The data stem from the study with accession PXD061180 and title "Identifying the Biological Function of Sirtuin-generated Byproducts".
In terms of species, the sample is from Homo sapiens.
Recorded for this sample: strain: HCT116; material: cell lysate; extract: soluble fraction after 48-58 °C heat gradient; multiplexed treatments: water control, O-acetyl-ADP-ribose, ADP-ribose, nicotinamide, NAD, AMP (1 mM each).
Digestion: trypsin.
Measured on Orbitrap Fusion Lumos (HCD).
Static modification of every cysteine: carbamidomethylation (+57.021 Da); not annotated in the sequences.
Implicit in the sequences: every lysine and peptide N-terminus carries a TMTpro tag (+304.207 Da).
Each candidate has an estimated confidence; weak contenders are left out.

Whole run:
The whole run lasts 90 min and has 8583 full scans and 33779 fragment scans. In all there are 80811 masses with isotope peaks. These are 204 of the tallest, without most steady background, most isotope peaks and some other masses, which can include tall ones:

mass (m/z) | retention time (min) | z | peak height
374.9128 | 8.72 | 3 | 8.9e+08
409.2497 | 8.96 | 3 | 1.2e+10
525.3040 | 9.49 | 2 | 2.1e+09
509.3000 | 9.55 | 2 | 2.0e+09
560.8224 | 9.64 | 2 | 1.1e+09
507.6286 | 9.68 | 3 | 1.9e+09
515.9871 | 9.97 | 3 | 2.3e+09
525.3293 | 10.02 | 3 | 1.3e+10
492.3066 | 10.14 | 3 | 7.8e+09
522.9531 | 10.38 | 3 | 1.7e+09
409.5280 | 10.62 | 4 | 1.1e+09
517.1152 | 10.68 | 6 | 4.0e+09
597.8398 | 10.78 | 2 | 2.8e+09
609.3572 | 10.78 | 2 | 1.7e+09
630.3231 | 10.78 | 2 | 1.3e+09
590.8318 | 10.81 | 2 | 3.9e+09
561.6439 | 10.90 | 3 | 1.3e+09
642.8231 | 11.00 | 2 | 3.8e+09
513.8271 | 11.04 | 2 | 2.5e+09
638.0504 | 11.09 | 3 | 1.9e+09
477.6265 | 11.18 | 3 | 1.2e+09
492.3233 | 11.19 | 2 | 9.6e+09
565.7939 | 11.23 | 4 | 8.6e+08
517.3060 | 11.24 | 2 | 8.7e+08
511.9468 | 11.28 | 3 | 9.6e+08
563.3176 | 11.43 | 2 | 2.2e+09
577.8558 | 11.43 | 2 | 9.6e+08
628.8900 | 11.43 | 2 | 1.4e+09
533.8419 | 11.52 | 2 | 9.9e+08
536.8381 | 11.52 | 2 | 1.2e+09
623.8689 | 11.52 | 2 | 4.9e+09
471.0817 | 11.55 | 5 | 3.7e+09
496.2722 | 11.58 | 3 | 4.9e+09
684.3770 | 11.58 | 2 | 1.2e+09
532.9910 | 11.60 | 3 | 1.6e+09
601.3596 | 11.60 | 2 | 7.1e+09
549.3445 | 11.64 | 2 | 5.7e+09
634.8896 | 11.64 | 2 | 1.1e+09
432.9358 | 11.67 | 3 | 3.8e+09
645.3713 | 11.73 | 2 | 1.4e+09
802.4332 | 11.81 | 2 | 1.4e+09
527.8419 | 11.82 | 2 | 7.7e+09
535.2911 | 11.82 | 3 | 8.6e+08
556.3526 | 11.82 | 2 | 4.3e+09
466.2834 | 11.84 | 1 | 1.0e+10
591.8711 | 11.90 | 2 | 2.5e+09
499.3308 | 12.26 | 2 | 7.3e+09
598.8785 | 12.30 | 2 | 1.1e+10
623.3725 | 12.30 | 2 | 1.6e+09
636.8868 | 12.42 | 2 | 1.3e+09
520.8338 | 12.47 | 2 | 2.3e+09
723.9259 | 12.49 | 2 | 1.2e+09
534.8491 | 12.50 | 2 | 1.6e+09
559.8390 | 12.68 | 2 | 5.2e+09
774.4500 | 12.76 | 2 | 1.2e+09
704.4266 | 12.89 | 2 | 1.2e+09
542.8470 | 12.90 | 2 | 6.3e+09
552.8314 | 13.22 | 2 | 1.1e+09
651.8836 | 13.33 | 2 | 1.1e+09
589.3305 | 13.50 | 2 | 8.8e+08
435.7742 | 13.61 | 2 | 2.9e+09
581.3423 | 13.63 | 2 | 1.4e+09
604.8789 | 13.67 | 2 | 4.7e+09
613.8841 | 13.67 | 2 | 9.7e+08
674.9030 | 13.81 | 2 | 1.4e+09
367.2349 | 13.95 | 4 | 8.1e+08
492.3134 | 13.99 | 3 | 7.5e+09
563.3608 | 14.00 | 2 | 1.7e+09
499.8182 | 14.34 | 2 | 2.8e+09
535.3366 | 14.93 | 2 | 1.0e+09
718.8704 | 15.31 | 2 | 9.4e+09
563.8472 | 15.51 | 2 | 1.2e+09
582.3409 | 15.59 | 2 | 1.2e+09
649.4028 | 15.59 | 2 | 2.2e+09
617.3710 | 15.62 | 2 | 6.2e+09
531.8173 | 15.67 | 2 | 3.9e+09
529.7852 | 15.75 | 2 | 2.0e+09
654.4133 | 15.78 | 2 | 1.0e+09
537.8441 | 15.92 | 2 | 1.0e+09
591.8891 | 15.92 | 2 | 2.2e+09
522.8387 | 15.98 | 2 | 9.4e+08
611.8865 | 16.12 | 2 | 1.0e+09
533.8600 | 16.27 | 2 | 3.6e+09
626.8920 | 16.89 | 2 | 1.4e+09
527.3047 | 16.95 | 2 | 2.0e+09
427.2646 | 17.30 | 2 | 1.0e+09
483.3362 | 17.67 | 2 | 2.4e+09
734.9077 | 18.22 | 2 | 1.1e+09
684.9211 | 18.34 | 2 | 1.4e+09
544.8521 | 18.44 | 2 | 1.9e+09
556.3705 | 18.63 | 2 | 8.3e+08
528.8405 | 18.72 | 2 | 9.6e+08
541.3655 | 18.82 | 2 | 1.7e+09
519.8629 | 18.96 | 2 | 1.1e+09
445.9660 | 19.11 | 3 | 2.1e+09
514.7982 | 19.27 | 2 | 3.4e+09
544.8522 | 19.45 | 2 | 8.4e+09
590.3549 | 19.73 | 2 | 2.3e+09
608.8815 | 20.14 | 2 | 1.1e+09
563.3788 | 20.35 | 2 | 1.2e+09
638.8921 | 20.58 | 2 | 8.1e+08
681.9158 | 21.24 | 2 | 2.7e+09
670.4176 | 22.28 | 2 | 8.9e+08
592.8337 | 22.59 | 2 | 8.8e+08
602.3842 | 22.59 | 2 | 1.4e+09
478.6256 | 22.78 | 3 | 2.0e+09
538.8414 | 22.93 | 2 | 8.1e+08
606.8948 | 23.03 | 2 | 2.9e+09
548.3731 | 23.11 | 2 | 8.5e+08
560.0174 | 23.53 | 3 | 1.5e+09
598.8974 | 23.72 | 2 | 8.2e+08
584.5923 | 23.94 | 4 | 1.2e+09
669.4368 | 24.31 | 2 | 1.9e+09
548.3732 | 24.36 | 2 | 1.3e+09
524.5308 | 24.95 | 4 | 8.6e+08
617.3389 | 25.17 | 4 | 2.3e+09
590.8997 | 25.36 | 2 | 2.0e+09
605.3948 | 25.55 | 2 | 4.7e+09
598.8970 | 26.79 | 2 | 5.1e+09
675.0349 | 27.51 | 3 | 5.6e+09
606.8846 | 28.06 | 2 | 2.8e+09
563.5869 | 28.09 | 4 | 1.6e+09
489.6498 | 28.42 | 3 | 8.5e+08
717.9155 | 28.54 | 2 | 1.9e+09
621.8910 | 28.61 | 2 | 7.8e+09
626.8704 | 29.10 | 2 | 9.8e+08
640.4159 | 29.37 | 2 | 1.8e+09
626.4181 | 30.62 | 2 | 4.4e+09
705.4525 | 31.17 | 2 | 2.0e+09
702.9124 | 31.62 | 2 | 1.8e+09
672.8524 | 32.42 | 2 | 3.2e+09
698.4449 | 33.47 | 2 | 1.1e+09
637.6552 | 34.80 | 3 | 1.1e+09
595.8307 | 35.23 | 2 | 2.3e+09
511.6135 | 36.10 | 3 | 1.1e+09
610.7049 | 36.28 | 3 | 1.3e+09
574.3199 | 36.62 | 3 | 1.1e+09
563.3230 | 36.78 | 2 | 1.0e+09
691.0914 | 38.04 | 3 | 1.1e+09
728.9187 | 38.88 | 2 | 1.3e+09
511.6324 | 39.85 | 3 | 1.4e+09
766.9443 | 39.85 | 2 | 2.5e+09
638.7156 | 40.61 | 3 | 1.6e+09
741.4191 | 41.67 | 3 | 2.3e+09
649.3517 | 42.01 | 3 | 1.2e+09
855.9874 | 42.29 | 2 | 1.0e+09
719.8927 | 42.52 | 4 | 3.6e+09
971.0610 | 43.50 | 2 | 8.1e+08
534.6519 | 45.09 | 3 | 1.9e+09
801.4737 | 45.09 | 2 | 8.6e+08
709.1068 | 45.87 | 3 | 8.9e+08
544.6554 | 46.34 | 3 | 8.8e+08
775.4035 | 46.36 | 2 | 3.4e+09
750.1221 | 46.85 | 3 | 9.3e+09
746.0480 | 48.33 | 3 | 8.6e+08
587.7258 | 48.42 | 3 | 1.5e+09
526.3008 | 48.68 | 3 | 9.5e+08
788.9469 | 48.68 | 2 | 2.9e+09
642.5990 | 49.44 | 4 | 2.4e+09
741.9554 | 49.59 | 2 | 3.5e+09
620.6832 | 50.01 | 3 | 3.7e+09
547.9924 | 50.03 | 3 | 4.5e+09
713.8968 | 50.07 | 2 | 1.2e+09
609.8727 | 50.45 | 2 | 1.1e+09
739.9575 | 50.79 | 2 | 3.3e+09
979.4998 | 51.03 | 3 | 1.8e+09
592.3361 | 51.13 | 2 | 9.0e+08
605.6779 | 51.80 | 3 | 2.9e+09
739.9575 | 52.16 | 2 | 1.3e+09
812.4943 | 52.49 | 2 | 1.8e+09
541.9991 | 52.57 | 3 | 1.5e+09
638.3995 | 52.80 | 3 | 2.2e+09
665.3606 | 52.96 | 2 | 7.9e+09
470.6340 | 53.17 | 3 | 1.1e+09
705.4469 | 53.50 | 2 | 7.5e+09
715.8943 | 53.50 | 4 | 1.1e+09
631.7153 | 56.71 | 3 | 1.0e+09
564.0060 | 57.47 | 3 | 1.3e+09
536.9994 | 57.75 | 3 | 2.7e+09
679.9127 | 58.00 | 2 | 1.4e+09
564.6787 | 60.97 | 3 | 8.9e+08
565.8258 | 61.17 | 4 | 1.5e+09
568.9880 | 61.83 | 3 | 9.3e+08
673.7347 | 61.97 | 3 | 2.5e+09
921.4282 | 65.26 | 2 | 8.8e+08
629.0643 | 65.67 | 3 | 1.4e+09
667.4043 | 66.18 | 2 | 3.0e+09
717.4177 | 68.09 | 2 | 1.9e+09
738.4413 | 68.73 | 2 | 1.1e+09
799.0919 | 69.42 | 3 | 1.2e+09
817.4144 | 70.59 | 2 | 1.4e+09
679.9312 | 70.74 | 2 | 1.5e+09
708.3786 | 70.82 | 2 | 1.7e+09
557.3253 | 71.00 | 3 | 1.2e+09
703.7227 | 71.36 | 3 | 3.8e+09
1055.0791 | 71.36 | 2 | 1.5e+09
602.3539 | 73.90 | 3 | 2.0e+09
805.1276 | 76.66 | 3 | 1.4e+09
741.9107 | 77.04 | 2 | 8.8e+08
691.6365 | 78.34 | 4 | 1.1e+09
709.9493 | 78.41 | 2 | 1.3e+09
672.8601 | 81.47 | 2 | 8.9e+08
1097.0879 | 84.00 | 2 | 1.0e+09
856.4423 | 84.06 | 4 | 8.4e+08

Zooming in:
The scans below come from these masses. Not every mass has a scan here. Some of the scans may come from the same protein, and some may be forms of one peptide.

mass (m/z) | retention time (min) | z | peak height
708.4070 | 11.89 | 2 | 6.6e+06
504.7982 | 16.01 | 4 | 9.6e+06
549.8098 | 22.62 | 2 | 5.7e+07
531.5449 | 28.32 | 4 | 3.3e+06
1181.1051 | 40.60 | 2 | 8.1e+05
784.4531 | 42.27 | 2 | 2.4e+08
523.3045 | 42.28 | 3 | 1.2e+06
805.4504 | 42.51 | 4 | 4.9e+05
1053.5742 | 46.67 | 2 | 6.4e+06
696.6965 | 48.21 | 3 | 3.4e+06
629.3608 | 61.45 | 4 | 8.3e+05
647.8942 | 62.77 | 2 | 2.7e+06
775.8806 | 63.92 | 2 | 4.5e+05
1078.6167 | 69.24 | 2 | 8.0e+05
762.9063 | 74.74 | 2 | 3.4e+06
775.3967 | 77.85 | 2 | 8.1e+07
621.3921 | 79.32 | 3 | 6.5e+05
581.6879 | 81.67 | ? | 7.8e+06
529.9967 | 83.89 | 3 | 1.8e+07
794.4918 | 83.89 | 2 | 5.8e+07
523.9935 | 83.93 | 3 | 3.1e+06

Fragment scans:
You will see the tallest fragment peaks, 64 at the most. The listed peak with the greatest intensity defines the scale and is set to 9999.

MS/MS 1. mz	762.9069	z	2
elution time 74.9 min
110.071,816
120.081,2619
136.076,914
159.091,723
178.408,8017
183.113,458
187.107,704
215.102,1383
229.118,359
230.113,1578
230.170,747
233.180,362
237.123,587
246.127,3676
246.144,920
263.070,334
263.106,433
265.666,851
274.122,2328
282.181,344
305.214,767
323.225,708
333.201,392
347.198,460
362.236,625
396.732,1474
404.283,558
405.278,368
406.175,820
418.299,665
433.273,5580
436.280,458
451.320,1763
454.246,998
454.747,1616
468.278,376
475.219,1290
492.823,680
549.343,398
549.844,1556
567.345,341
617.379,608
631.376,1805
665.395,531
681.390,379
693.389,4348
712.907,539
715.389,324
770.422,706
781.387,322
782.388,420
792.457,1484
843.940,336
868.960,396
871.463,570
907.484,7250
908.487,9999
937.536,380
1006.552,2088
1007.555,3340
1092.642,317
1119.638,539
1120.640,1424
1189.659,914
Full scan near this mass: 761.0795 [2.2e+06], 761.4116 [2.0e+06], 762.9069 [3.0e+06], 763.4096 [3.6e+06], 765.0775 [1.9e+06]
Sequence: GAPYVDVICLN (prob. 99%)
Source protein: Beta-glucuronidase (GUSB, P08236)
Marked peaks:
immonium Y	136.076
y2-NH3	229.118
y2	246.144
intact tag	305.214
b1	362.236
a2	405.278
y3	406.175
b2	433.273
internal PYVD	475.219
a4	665.395
b4	693.389
b5	792.457
b6	907.484
b7	1006.552
b8	1119.638

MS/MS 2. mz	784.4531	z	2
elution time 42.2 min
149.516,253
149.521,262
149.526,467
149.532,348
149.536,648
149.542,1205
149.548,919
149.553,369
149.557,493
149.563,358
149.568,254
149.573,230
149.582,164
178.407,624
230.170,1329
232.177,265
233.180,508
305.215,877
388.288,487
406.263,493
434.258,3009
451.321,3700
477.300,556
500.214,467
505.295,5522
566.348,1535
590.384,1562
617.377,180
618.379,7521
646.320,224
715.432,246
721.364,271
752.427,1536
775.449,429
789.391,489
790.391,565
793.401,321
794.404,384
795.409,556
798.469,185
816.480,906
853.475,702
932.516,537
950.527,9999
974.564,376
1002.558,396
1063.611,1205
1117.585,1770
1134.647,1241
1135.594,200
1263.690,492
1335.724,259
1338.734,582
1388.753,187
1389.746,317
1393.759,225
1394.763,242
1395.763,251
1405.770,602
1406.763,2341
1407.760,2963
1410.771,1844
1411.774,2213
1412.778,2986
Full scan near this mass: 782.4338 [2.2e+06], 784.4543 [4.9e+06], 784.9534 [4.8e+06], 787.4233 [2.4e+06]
Sequence: EALPTWDK (prob. 99%)
Source protein: COP9 signalosome complex subunit 4 (COPS4, Q9BT78)
Marked peaks:
intact tag	305.215
a1	406.263
b1	434.258
y1	451.321
a2	477.300
internal PTWD	500.214
b2	505.295
y2	566.348
a3	590.384
b3	618.379
b4	715.432
y3	752.427
precursor-H2O²⁺	775.449
b5-H2O	798.469
b5	816.480
y4	853.475
y5-H2O	932.516
y5	950.527
a6	974.564
b6	1002.558
y6	1063.611
b7	1117.585
y7	1134.647

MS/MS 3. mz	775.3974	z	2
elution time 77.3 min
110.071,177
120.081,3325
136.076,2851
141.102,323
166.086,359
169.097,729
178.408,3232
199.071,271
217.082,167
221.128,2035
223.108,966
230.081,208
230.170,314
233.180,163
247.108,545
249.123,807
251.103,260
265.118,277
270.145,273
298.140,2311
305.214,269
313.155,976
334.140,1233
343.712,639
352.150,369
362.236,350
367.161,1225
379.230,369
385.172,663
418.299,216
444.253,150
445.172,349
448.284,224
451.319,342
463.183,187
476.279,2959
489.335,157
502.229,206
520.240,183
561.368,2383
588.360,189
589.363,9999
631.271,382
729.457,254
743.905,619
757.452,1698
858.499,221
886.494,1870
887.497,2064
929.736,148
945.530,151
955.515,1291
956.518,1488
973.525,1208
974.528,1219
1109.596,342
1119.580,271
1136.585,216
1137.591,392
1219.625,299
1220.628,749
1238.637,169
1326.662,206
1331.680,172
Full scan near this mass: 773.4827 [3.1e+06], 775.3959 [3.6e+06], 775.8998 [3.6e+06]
Sequence: GNIPAESYTFF (prob. 99%)
Source protein: 26S proteasome non-ATPase regulatory subunit 8 (PSMD8, P48556)
Marked peaks:
immonium F	120.081
immonium Y	136.076
internal PA-CO	141.102
y1	166.086
internal PA	169.097
internal ES-H2O	199.071
internal ES	217.082
internal TF-CO	221.128
internal SY-CO	223.108
internal YT-H2O	247.108
internal TF	249.123
internal SY	251.103
internal YT	265.118
internal PAE	298.140
intact tag	305.214
y2	313.155
internal SYT-H2O	334.140
internal SYT	352.150
b1	362.236
internal PAES	385.172
a2	448.284
b2	476.279
a3	561.368
b3	589.363
a5	729.457
b5	757.452
a6	858.499
b6	886.494
b6 M+1	887.497
a7	945.530
b7-H2O	955.515
b7-H2O M+1	956.518
b7	973.525
b7 M+1	974.528
b8	1136.585
b9-H2O	1219.625

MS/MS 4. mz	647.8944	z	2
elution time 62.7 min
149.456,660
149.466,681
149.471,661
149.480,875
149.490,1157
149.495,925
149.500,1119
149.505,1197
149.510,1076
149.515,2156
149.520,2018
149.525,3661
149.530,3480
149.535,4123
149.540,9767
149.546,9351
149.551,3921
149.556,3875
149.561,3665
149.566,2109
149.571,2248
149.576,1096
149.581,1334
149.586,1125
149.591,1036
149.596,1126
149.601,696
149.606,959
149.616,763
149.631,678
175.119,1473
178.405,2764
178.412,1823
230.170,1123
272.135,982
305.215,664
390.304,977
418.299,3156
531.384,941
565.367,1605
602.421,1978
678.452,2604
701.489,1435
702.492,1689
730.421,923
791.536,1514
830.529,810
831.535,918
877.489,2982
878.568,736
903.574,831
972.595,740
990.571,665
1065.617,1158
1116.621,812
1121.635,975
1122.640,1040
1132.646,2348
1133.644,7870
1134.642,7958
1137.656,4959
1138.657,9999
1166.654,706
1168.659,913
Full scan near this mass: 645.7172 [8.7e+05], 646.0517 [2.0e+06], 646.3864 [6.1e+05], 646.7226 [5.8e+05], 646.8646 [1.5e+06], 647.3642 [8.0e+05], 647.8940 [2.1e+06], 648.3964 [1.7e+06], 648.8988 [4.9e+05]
Sequence: LFLLSQNR (prob. 85%)
Source protein: 26S proteasome non-ATPase regulatory subunit 8 (PSMD8, P48556)
Marked peaks:
y1	175.119
y2-NH3	272.135
intact tag	305.215
a1	390.304
b1	418.299
b2	565.367
b3	678.452
y6	730.421
b4	791.536
y7	877.489
b5	878.568

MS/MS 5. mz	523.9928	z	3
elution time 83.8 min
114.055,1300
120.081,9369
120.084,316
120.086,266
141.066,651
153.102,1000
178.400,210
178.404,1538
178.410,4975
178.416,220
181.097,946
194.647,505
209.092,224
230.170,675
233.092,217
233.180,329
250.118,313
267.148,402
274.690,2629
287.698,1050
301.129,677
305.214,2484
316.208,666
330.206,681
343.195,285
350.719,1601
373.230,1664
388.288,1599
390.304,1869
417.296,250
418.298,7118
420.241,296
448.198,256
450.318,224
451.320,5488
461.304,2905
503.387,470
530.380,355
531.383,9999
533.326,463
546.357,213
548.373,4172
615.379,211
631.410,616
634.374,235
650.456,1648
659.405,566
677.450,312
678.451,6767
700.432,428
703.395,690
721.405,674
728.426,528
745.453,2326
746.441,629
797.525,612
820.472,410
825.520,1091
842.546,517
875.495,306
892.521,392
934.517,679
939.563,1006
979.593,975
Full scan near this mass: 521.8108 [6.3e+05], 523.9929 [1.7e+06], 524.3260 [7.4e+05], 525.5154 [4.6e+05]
Sequence: ILFFNT(-18.01)PK (prob. 90%)
Source protein: 26S proteasome non-ATPase regulatory subunit 8 (PSMD8, P48556)
Marked peaks:
immonium F	120.081
internal T(-18.01)P-CO	153.102
internal T(-18.01)P	181.097
y2²⁺	274.690
intact tag	305.214
y3²⁺	316.208
y4²⁺	373.230
a1	390.304
b1	418.298
y1	451.320
a2	503.387
b2	531.383
y2	548.373
y3	631.410
a3	650.456
b3	678.451
y4-NH3	728.426
y4	745.453
a4	797.525
b4	825.520
y5-NH3	875.495
y5	892.521
b5	939.563

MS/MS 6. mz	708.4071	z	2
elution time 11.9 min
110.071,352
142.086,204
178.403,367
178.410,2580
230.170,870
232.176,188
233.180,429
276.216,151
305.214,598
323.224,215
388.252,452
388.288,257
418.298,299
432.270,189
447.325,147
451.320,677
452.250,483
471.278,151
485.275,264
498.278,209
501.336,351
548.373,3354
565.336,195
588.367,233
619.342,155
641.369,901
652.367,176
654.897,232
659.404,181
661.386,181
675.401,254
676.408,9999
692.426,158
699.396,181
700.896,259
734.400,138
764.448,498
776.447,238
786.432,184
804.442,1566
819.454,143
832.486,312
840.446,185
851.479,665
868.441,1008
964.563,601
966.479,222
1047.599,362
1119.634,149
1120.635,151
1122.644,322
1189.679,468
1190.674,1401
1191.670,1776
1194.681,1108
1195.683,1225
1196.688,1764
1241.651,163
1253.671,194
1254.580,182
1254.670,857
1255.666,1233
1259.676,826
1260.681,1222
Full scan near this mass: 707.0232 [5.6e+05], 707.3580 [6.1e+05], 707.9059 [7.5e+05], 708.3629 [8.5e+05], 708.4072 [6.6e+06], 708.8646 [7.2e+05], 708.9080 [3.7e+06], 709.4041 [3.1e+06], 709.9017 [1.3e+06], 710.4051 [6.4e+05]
Sequence: M(+15.99)LSSEPK (prob. 99%)
Source protein: tRNA (adenine(58)-N(1))-methyltransferase non-catalytic subunit TRM6 (TRMT6, Q9UJA5)
Marked peaks:
intact tag	305.214
y1	451.320
b1	452.250
b2-CH4SO	501.336
y2	548.373
b2	565.336
b3-CH4SO	588.367
b3	652.367
y3-H2O	659.404
b4-CH4SO	675.401
precursor-CH4SO²⁺	676.408
precursor-H2O²⁺	699.396
y4	764.448
b5-CH4SO	804.442
a5	840.446
y5	851.479
b5	868.441
y6	964.563

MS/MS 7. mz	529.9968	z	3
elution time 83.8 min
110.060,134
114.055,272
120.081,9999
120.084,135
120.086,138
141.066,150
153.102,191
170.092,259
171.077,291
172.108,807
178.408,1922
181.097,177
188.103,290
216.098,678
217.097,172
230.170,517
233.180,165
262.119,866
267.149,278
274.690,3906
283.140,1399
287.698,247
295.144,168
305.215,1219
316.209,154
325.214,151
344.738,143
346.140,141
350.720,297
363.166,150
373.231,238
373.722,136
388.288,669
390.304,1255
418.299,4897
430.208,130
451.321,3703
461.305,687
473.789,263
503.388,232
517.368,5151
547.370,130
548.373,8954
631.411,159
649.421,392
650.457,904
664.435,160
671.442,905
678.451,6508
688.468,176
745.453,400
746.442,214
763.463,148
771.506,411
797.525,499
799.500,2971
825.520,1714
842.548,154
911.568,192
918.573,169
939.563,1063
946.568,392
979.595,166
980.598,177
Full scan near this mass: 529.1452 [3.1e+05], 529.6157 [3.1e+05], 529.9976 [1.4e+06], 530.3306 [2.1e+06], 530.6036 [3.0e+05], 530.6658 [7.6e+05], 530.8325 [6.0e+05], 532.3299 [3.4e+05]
Compared with scan 5, the neutral mass is about 18.01 Da heavier. The peaks in common include that scan's b1, b3, b4, b5, y1, y2 and y2²⁺. Moved by the same mass, divided by the ion's charge: scan 5's y3 to 649.421, y3²⁺ to 325.214, y4 to 763.463.
Sequence: ILFFNTPK (prob. 98%)
Source protein: 26S proteasome non-ATPase regulatory subunit 8 (PSMD8, P48556)
Marked peaks:
immonium F	120.081
internal NT-CO	188.103
internal NT	216.098
internal FN	262.119
internal FF-CO	267.149
y2²⁺	274.690
internal FF	295.144
intact tag	305.215
y3-H2O²⁺	316.209
y3²⁺	325.214
internal FNT	363.166
y4-H2O²⁺	373.231
y4-NH3²⁺	373.722
a1	390.304
b1	418.299
y1	451.321
a2	503.388
y2	548.373
y3-H2O	631.411
y3	649.421
a3	650.457
b3	678.451
y4-H2O	745.453
y4-NH3	746.442
y4	763.463
a4	797.525
b4	825.520
a5	911.568
b5	939.563

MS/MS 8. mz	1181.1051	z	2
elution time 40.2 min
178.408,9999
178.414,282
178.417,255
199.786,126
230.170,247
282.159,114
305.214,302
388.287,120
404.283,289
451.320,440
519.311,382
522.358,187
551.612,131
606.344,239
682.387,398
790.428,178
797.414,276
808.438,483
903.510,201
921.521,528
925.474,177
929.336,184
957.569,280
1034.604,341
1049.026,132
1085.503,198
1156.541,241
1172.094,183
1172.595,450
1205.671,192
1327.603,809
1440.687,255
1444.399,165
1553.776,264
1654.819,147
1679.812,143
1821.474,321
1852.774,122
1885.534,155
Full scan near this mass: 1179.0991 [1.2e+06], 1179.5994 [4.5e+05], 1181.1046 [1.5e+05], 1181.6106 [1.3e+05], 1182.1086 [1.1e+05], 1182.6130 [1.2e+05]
Sequence: VDSTTLLGNACQDCAK (prob. 99%)
Source protein: Protein FAM118A (FAM118A, Q9NWS6)
Marked peaks:
intact tag	305.214
b1	404.283
y1	451.320
b2	519.311
y2	522.358
b3	606.344
y3	682.387
b5-H2O	790.428
y4	797.414
b5	808.438
b6-H2O	903.510
b6	921.521
y5	925.474
b7	1034.604
y6	1085.503
y7	1156.541
precursor-H2O²⁺	1172.094
precursor-NH3²⁺	1172.595
b9	1205.671
y9	1327.603
y10	1440.687
y11	1553.776
y12	1654.819
b13	1679.812

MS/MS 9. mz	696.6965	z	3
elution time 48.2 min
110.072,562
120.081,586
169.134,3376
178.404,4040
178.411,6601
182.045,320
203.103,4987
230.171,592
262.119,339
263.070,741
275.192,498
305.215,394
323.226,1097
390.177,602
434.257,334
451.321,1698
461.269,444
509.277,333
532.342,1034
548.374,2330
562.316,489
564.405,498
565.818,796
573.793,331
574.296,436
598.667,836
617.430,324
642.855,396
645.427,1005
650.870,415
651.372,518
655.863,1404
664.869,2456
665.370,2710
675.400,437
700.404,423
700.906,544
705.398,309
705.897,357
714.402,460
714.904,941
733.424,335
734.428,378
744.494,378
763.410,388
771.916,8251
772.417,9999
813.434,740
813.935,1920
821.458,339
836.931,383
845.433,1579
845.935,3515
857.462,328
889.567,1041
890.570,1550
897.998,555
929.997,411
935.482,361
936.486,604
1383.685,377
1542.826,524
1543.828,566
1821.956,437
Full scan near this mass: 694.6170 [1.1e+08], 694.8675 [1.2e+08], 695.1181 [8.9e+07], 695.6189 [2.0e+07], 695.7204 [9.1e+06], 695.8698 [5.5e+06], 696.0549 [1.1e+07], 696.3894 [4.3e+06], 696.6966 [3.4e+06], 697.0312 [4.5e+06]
Sequence: RPLWESGPTVDM(+15.99)PVPS (prob. 70%)
Source protein: Beta-glucuronidase (GUSB, P08236), if the peptide is right
Marked peaks:
y2	203.103
intact tag	305.215
b7²⁺	565.818
b9-H2O²⁺	655.863
b9²⁺	664.869
b9²⁺ M+1	665.370
b10-H2O²⁺	705.398
b10-H2O²⁺ M+1	705.897
b10²⁺	714.402
b11²⁺	771.916
b11²⁺ M+1	772.417
b12²⁺	845.433
b11	1542.826
b11 M+1	1543.828

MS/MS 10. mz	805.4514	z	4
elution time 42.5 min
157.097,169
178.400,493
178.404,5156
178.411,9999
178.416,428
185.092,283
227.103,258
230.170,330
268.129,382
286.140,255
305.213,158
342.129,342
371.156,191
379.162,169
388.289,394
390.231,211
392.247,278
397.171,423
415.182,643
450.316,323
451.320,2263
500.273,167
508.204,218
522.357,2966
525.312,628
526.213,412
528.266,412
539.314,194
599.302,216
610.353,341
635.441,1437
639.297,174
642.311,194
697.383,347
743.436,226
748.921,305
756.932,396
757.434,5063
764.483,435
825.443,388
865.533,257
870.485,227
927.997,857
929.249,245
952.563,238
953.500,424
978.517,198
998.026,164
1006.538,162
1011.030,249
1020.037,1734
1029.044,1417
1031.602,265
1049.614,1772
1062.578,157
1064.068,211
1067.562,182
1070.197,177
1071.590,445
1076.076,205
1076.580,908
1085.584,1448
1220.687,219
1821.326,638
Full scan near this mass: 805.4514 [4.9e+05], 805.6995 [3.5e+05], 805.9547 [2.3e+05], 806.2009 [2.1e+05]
Sequence: SFASQQQKPEDTTIPSTELAK (prob. 99%)
Source protein: 26S proteasome non-ATPase regulatory subunit 8 (PSMD8, P48556)
Marked peaks:
internal PS-CO	157.097
internal PS	185.092
internal PE	227.103
internal PST-H2O	268.129
internal PST	286.140
intact tag	305.213
internal PED	342.129
b1	392.247
internal PSTE	415.182
y1	451.320
y2	522.357
y7²⁺	525.312
internal PSTEL	528.266
b2	539.314
internal PSTELA	599.302
b3	610.353
y3	635.441
b4	697.383
b8-NH3²⁺	748.921
b8²⁺	757.434
y4	764.483
b5	825.443
y5	865.533
b10²⁺	870.485
b11²⁺	927.997
y6	952.563
b6	953.500
b12²⁺	978.517
b13-H2O²⁺	1020.037
b13²⁺	1029.044
y7-H2O	1031.602
y7	1049.614
b14-H2O²⁺	1076.580
b14²⁺	1085.584

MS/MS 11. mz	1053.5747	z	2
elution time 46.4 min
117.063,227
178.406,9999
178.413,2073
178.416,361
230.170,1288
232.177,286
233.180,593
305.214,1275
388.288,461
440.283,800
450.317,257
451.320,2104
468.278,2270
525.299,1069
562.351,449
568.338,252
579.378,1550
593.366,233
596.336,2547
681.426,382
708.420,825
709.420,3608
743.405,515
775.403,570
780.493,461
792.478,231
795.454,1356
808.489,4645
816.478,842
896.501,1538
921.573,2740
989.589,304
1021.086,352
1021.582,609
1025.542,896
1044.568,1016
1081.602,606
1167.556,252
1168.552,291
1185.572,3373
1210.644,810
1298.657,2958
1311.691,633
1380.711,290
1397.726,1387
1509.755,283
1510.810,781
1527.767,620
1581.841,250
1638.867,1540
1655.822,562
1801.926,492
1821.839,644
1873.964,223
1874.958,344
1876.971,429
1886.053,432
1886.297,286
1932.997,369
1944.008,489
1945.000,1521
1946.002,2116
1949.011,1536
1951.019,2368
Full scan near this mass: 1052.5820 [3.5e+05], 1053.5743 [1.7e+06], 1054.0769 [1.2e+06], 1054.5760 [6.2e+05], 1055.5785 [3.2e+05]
Sequence: YGALVICETSEQK (prob. 99%)
Source protein: Elongation factor Ts, mitochondrial (TSFM, P43897)
Marked peaks:
intact tag	305.214
a1	440.283
y1	451.320
b1	468.278
b2	525.299
y2-NH3	562.351
a3	568.338
y2	579.378
b3	596.336
a4	681.426
y3	708.420
b4	709.420
a5	780.493
y4	795.454
b5	808.489
y5	896.501
b6	921.573
y6	1025.542
precursor-H2O²⁺	1044.568
b7	1081.602
y7-H2O	1167.556
y7-NH3	1168.552
y7	1185.572
b8	1210.644
y8	1298.657
b9	1311.691
b10-H2O	1380.711
y9	1397.726
b11-H2O	1509.755
y10	1510.810
b11	1527.767
y11	1581.841
y12	1638.867
b12	1655.822

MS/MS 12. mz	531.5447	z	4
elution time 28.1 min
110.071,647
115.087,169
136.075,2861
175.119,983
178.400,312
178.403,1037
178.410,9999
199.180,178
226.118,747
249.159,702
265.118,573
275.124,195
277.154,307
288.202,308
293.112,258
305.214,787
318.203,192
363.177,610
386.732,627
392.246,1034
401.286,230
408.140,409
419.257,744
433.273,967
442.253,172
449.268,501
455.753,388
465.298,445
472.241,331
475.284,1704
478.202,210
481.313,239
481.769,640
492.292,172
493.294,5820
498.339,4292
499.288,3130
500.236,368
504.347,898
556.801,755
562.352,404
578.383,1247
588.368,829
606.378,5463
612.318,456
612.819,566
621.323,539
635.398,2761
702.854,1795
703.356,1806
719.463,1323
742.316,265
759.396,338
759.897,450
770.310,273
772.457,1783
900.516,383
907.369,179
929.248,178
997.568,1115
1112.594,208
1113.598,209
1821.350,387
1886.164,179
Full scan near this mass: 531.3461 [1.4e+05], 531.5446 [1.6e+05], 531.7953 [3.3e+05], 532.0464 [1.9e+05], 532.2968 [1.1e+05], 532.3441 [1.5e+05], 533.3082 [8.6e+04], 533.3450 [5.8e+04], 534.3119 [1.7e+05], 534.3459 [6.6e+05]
Sequence: STIIYEDPQHHPLLR (prob. 99%)
Source protein: DDB1- and CUL4-associated factor 7 (DCAF7, P61962)
Marked peaks:
immonium H	110.071
immonium Y	136.075
y1	175.119
internal PQ	226.118
internal IY-CO	249.159
internal YE-CO	265.118
internal HH	275.124
internal IY	277.154
y2	288.202
internal YE	293.112
intact tag	305.214
y5²⁺	318.203
internal PQH	363.177
y6²⁺	386.732
b1	392.246
y3	401.286
internal YED	408.140
y7-NH3²⁺	442.253
a2	465.298
b2-H2O	475.284
internal DPQH	478.202
y4-NH3	481.313
b2	493.294
y4	498.339
y8²⁺	499.288
internal PQHH	500.236
y9²⁺	556.801
a3	578.383
b3-H2O	588.368
b3	606.378
y10-H2O²⁺	612.318
y10-H2O²⁺ M+1	612.819
y10²⁺	621.323
y5	635.398
y11²⁺	702.854
y11²⁺ M+1	703.356
b4	719.463
y12²⁺	759.396
y12²⁺ M+1	759.897
y6	772.457
y7	900.516
y8	997.568
y9	1112.594
y9 M+1	1113.598

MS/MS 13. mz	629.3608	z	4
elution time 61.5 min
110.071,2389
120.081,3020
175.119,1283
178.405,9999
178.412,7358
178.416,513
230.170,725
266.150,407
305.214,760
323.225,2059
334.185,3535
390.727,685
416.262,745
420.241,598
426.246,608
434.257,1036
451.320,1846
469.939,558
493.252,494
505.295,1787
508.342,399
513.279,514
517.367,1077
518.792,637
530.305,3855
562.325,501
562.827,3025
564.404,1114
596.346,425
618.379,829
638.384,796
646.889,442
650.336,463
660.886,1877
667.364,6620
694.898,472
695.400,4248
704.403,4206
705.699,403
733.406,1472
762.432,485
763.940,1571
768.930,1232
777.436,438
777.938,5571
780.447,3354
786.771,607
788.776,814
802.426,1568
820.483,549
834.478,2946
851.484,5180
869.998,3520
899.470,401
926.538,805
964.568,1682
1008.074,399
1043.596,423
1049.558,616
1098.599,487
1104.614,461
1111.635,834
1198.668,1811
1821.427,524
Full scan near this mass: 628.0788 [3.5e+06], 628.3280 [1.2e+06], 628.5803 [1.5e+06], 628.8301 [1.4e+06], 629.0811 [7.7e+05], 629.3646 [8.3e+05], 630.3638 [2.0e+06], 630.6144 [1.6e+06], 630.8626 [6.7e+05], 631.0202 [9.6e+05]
Sequence: unidentified

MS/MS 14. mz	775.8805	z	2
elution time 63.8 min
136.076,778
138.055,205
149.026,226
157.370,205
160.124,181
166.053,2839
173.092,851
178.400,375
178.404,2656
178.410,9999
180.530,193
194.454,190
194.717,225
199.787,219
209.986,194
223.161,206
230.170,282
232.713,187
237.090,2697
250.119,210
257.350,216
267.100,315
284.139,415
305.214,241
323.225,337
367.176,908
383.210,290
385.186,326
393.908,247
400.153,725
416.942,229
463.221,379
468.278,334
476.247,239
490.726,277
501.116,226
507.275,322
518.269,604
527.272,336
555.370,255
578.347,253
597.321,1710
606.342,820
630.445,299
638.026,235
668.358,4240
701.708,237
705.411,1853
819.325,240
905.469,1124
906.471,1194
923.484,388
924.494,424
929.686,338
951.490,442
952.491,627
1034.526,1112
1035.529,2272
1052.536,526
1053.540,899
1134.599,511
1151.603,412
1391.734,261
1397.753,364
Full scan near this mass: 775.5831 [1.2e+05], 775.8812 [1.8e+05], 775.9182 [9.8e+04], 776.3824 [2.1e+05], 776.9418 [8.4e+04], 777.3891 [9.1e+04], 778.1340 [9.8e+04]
Sequence: YEAPWTVYAM(+15.99) (prob. 99%)
Source protein: DDB1- and CUL4-associated factor 7 (DCAF7, P61962)
Marked peaks:
immonium Y	136.076
y1	166.053
y2-CH4SO	173.092
y2	237.090
intact tag	305.214
internal PWT-H2O	367.176
internal PWT	385.186
y3	400.153
b1	468.278
b2	597.321
b3	668.358
b5	951.490
b6-H2O	1034.526
b6	1052.536
b7	1151.603

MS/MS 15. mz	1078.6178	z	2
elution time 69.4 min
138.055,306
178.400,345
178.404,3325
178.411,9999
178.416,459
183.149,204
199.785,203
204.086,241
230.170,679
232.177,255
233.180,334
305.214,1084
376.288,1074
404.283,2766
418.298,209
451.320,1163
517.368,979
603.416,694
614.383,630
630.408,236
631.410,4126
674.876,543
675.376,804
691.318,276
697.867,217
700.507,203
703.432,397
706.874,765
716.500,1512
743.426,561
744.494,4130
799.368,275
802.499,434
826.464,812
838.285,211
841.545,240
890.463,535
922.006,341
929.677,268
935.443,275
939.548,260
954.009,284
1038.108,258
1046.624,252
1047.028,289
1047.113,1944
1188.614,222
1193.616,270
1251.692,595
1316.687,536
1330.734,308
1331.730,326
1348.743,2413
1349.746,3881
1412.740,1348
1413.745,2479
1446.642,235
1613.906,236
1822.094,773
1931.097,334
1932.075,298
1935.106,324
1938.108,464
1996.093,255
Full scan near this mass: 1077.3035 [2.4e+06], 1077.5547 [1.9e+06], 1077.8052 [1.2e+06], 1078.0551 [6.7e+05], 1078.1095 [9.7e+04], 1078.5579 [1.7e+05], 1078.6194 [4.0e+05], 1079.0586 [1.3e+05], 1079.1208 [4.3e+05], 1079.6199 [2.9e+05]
Sequence: VLNLPPNTIM(+15.99)EYK (prob. 99%)
Source protein: Eukaryotic translation initiation factor 4E type 2 (EIF4E2, O60573)
Marked peaks:
intact tag	305.214
a1	376.288
b1	404.283
y1	451.320
b2	517.368
a3	603.416
y2	614.383
b3	631.410
y9-CH4SO²⁺	674.876
y9-CH4SO²⁺ M+1	675.376
y9-H2O²⁺	697.867
y9²⁺	706.874
a4	716.500
y3	743.426
b4	744.494
y4-CH4SO	826.464
b5	841.545
y4	890.463
y5-CH4SO	939.548
precursor-CH4SO²⁺	1046.624
y8-CH4SO	1251.692
y9-CH4SO	1348.743
y9-CH4SO M+1	1349.746
y9	1412.740

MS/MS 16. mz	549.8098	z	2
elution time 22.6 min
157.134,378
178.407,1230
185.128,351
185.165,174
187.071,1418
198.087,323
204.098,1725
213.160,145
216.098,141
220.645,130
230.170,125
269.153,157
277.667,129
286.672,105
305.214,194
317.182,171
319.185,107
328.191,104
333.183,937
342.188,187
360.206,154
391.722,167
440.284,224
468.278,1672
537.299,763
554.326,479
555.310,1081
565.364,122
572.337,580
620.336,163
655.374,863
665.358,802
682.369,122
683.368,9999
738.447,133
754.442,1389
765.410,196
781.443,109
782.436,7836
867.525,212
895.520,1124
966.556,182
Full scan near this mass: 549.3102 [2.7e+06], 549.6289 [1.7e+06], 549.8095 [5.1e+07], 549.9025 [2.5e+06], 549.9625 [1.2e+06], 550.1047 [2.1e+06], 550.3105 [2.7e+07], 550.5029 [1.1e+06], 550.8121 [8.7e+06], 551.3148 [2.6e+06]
Sequence: YSQVLAN (prob. 99%)
Source protein: Small ribosomal subunit protein uS13 (RPS18, P62269)
Marked peaks:
internal LA-CO	157.134
internal LA	185.128
internal VL-CO	185.165
y2-NH3	187.071
internal SQ-H2O	198.087
y2	204.098
internal VL	213.160
internal SQ	216.098
intact tag	305.214
y3	317.182
a1	440.284
b1	468.278
b2-H2O	537.299
b2	555.310
a3	655.374
b3-H2O	665.358
b3	683.368
a4	754.442
b4-NH3	765.410
b4	782.436
a5	867.525
b5	895.520
b6	966.556

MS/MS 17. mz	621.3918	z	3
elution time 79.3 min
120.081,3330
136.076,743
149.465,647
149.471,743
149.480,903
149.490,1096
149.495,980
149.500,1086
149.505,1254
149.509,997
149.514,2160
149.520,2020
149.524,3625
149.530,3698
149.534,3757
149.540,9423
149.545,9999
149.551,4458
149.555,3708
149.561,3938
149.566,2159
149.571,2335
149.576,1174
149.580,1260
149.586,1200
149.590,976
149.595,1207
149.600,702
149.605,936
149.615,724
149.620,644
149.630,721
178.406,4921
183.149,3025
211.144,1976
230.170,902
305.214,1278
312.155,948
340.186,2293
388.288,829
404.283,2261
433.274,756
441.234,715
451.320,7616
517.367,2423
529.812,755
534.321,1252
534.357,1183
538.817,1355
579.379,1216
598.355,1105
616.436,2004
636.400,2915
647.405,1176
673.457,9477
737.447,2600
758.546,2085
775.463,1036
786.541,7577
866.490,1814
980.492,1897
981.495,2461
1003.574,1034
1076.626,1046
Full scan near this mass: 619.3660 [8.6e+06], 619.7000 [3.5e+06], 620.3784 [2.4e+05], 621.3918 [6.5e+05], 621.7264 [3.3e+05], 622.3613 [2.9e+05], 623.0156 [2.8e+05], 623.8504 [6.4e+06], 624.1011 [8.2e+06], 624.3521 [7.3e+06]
Sequence: VLVGIPLETGQK (prob. 99%)
Source protein: COP9 signalosome complex subunit 4 (COPS4, Q9BT78)
Marked peaks:
intact tag	305.214
internal PLE	340.186
b1	404.283
internal PLET	441.234
y1	451.320
b2	517.367
y7-H2O²⁺	529.812
y7²⁺	538.817
y2	579.379
b3	616.436
y3	636.400
b4	673.457
y4	737.447
a5	758.546
b5	786.541
y5	866.490
y7	1076.626

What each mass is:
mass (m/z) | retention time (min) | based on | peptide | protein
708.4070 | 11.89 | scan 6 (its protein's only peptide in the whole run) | M(+15.99)LSSEPK | TRMT6 (rests on one peptide)
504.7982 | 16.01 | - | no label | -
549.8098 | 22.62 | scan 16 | YSQVLAN | RPS18
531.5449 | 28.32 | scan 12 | STIIYEDPQHHPLLR | DCAF7
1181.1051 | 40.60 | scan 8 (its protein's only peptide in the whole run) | VDSTTLLGNACQDCAK | FAM118A (rests on one peptide)
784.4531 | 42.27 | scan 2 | EALPTWDK | COPS4
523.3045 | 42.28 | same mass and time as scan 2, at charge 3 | EALPTWDK | COPS4
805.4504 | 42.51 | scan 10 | SFASQQQKPEDTTIPSTELAK | PSMD8
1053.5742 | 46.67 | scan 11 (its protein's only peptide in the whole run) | YGALVICETSEQK | TSFM (rests on one peptide)
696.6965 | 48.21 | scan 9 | RPLWESGPTVDM(+15.99)PVPS (uncertain) | GUSB, if the peptide is right
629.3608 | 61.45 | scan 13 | no label | -
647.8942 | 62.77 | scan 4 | LFLLSQNR | PSMD8
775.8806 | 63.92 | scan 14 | YEAPWTVYAM(+15.99) | DCAF7
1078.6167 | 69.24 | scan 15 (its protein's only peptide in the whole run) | VLNLPPNTIM(+15.99)EYK | EIF4E2 (rests on one peptide)
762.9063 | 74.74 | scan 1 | GAPYVDVICLN | GUSB
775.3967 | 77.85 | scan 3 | GNIPAESYTFF | PSMD8
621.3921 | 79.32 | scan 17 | VLVGIPLETGQK | COPS4
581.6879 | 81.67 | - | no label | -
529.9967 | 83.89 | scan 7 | ILFFNTPK | PSMD8
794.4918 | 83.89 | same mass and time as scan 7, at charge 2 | ILFFNTPK | PSMD8
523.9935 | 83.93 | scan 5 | ILFFNT(-18.01)PK | PSMD8

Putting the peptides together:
- Scans 2 and 17: 2 peptides of COP9 signalosome complex subunit 4 (COPS4, Q9BT78). These scans cover residues 126-137 and 365-372 of its 406 residues.
- Scans 3, 4, 5, 7 and 10: 4 peptides of 26S proteasome non-ATPase regulatory subunit 8 (PSMD8, P48556). These scans cover residues 197-204, 249-259, 290-297 and 317-337 of its 350 residues.
- Scans 12 and 14: 2 peptides of DDB1- and CUL4-associated factor 7 (DCAF7, P61962). These scans cover residues 13-22 and 212-226 of its 342 residues.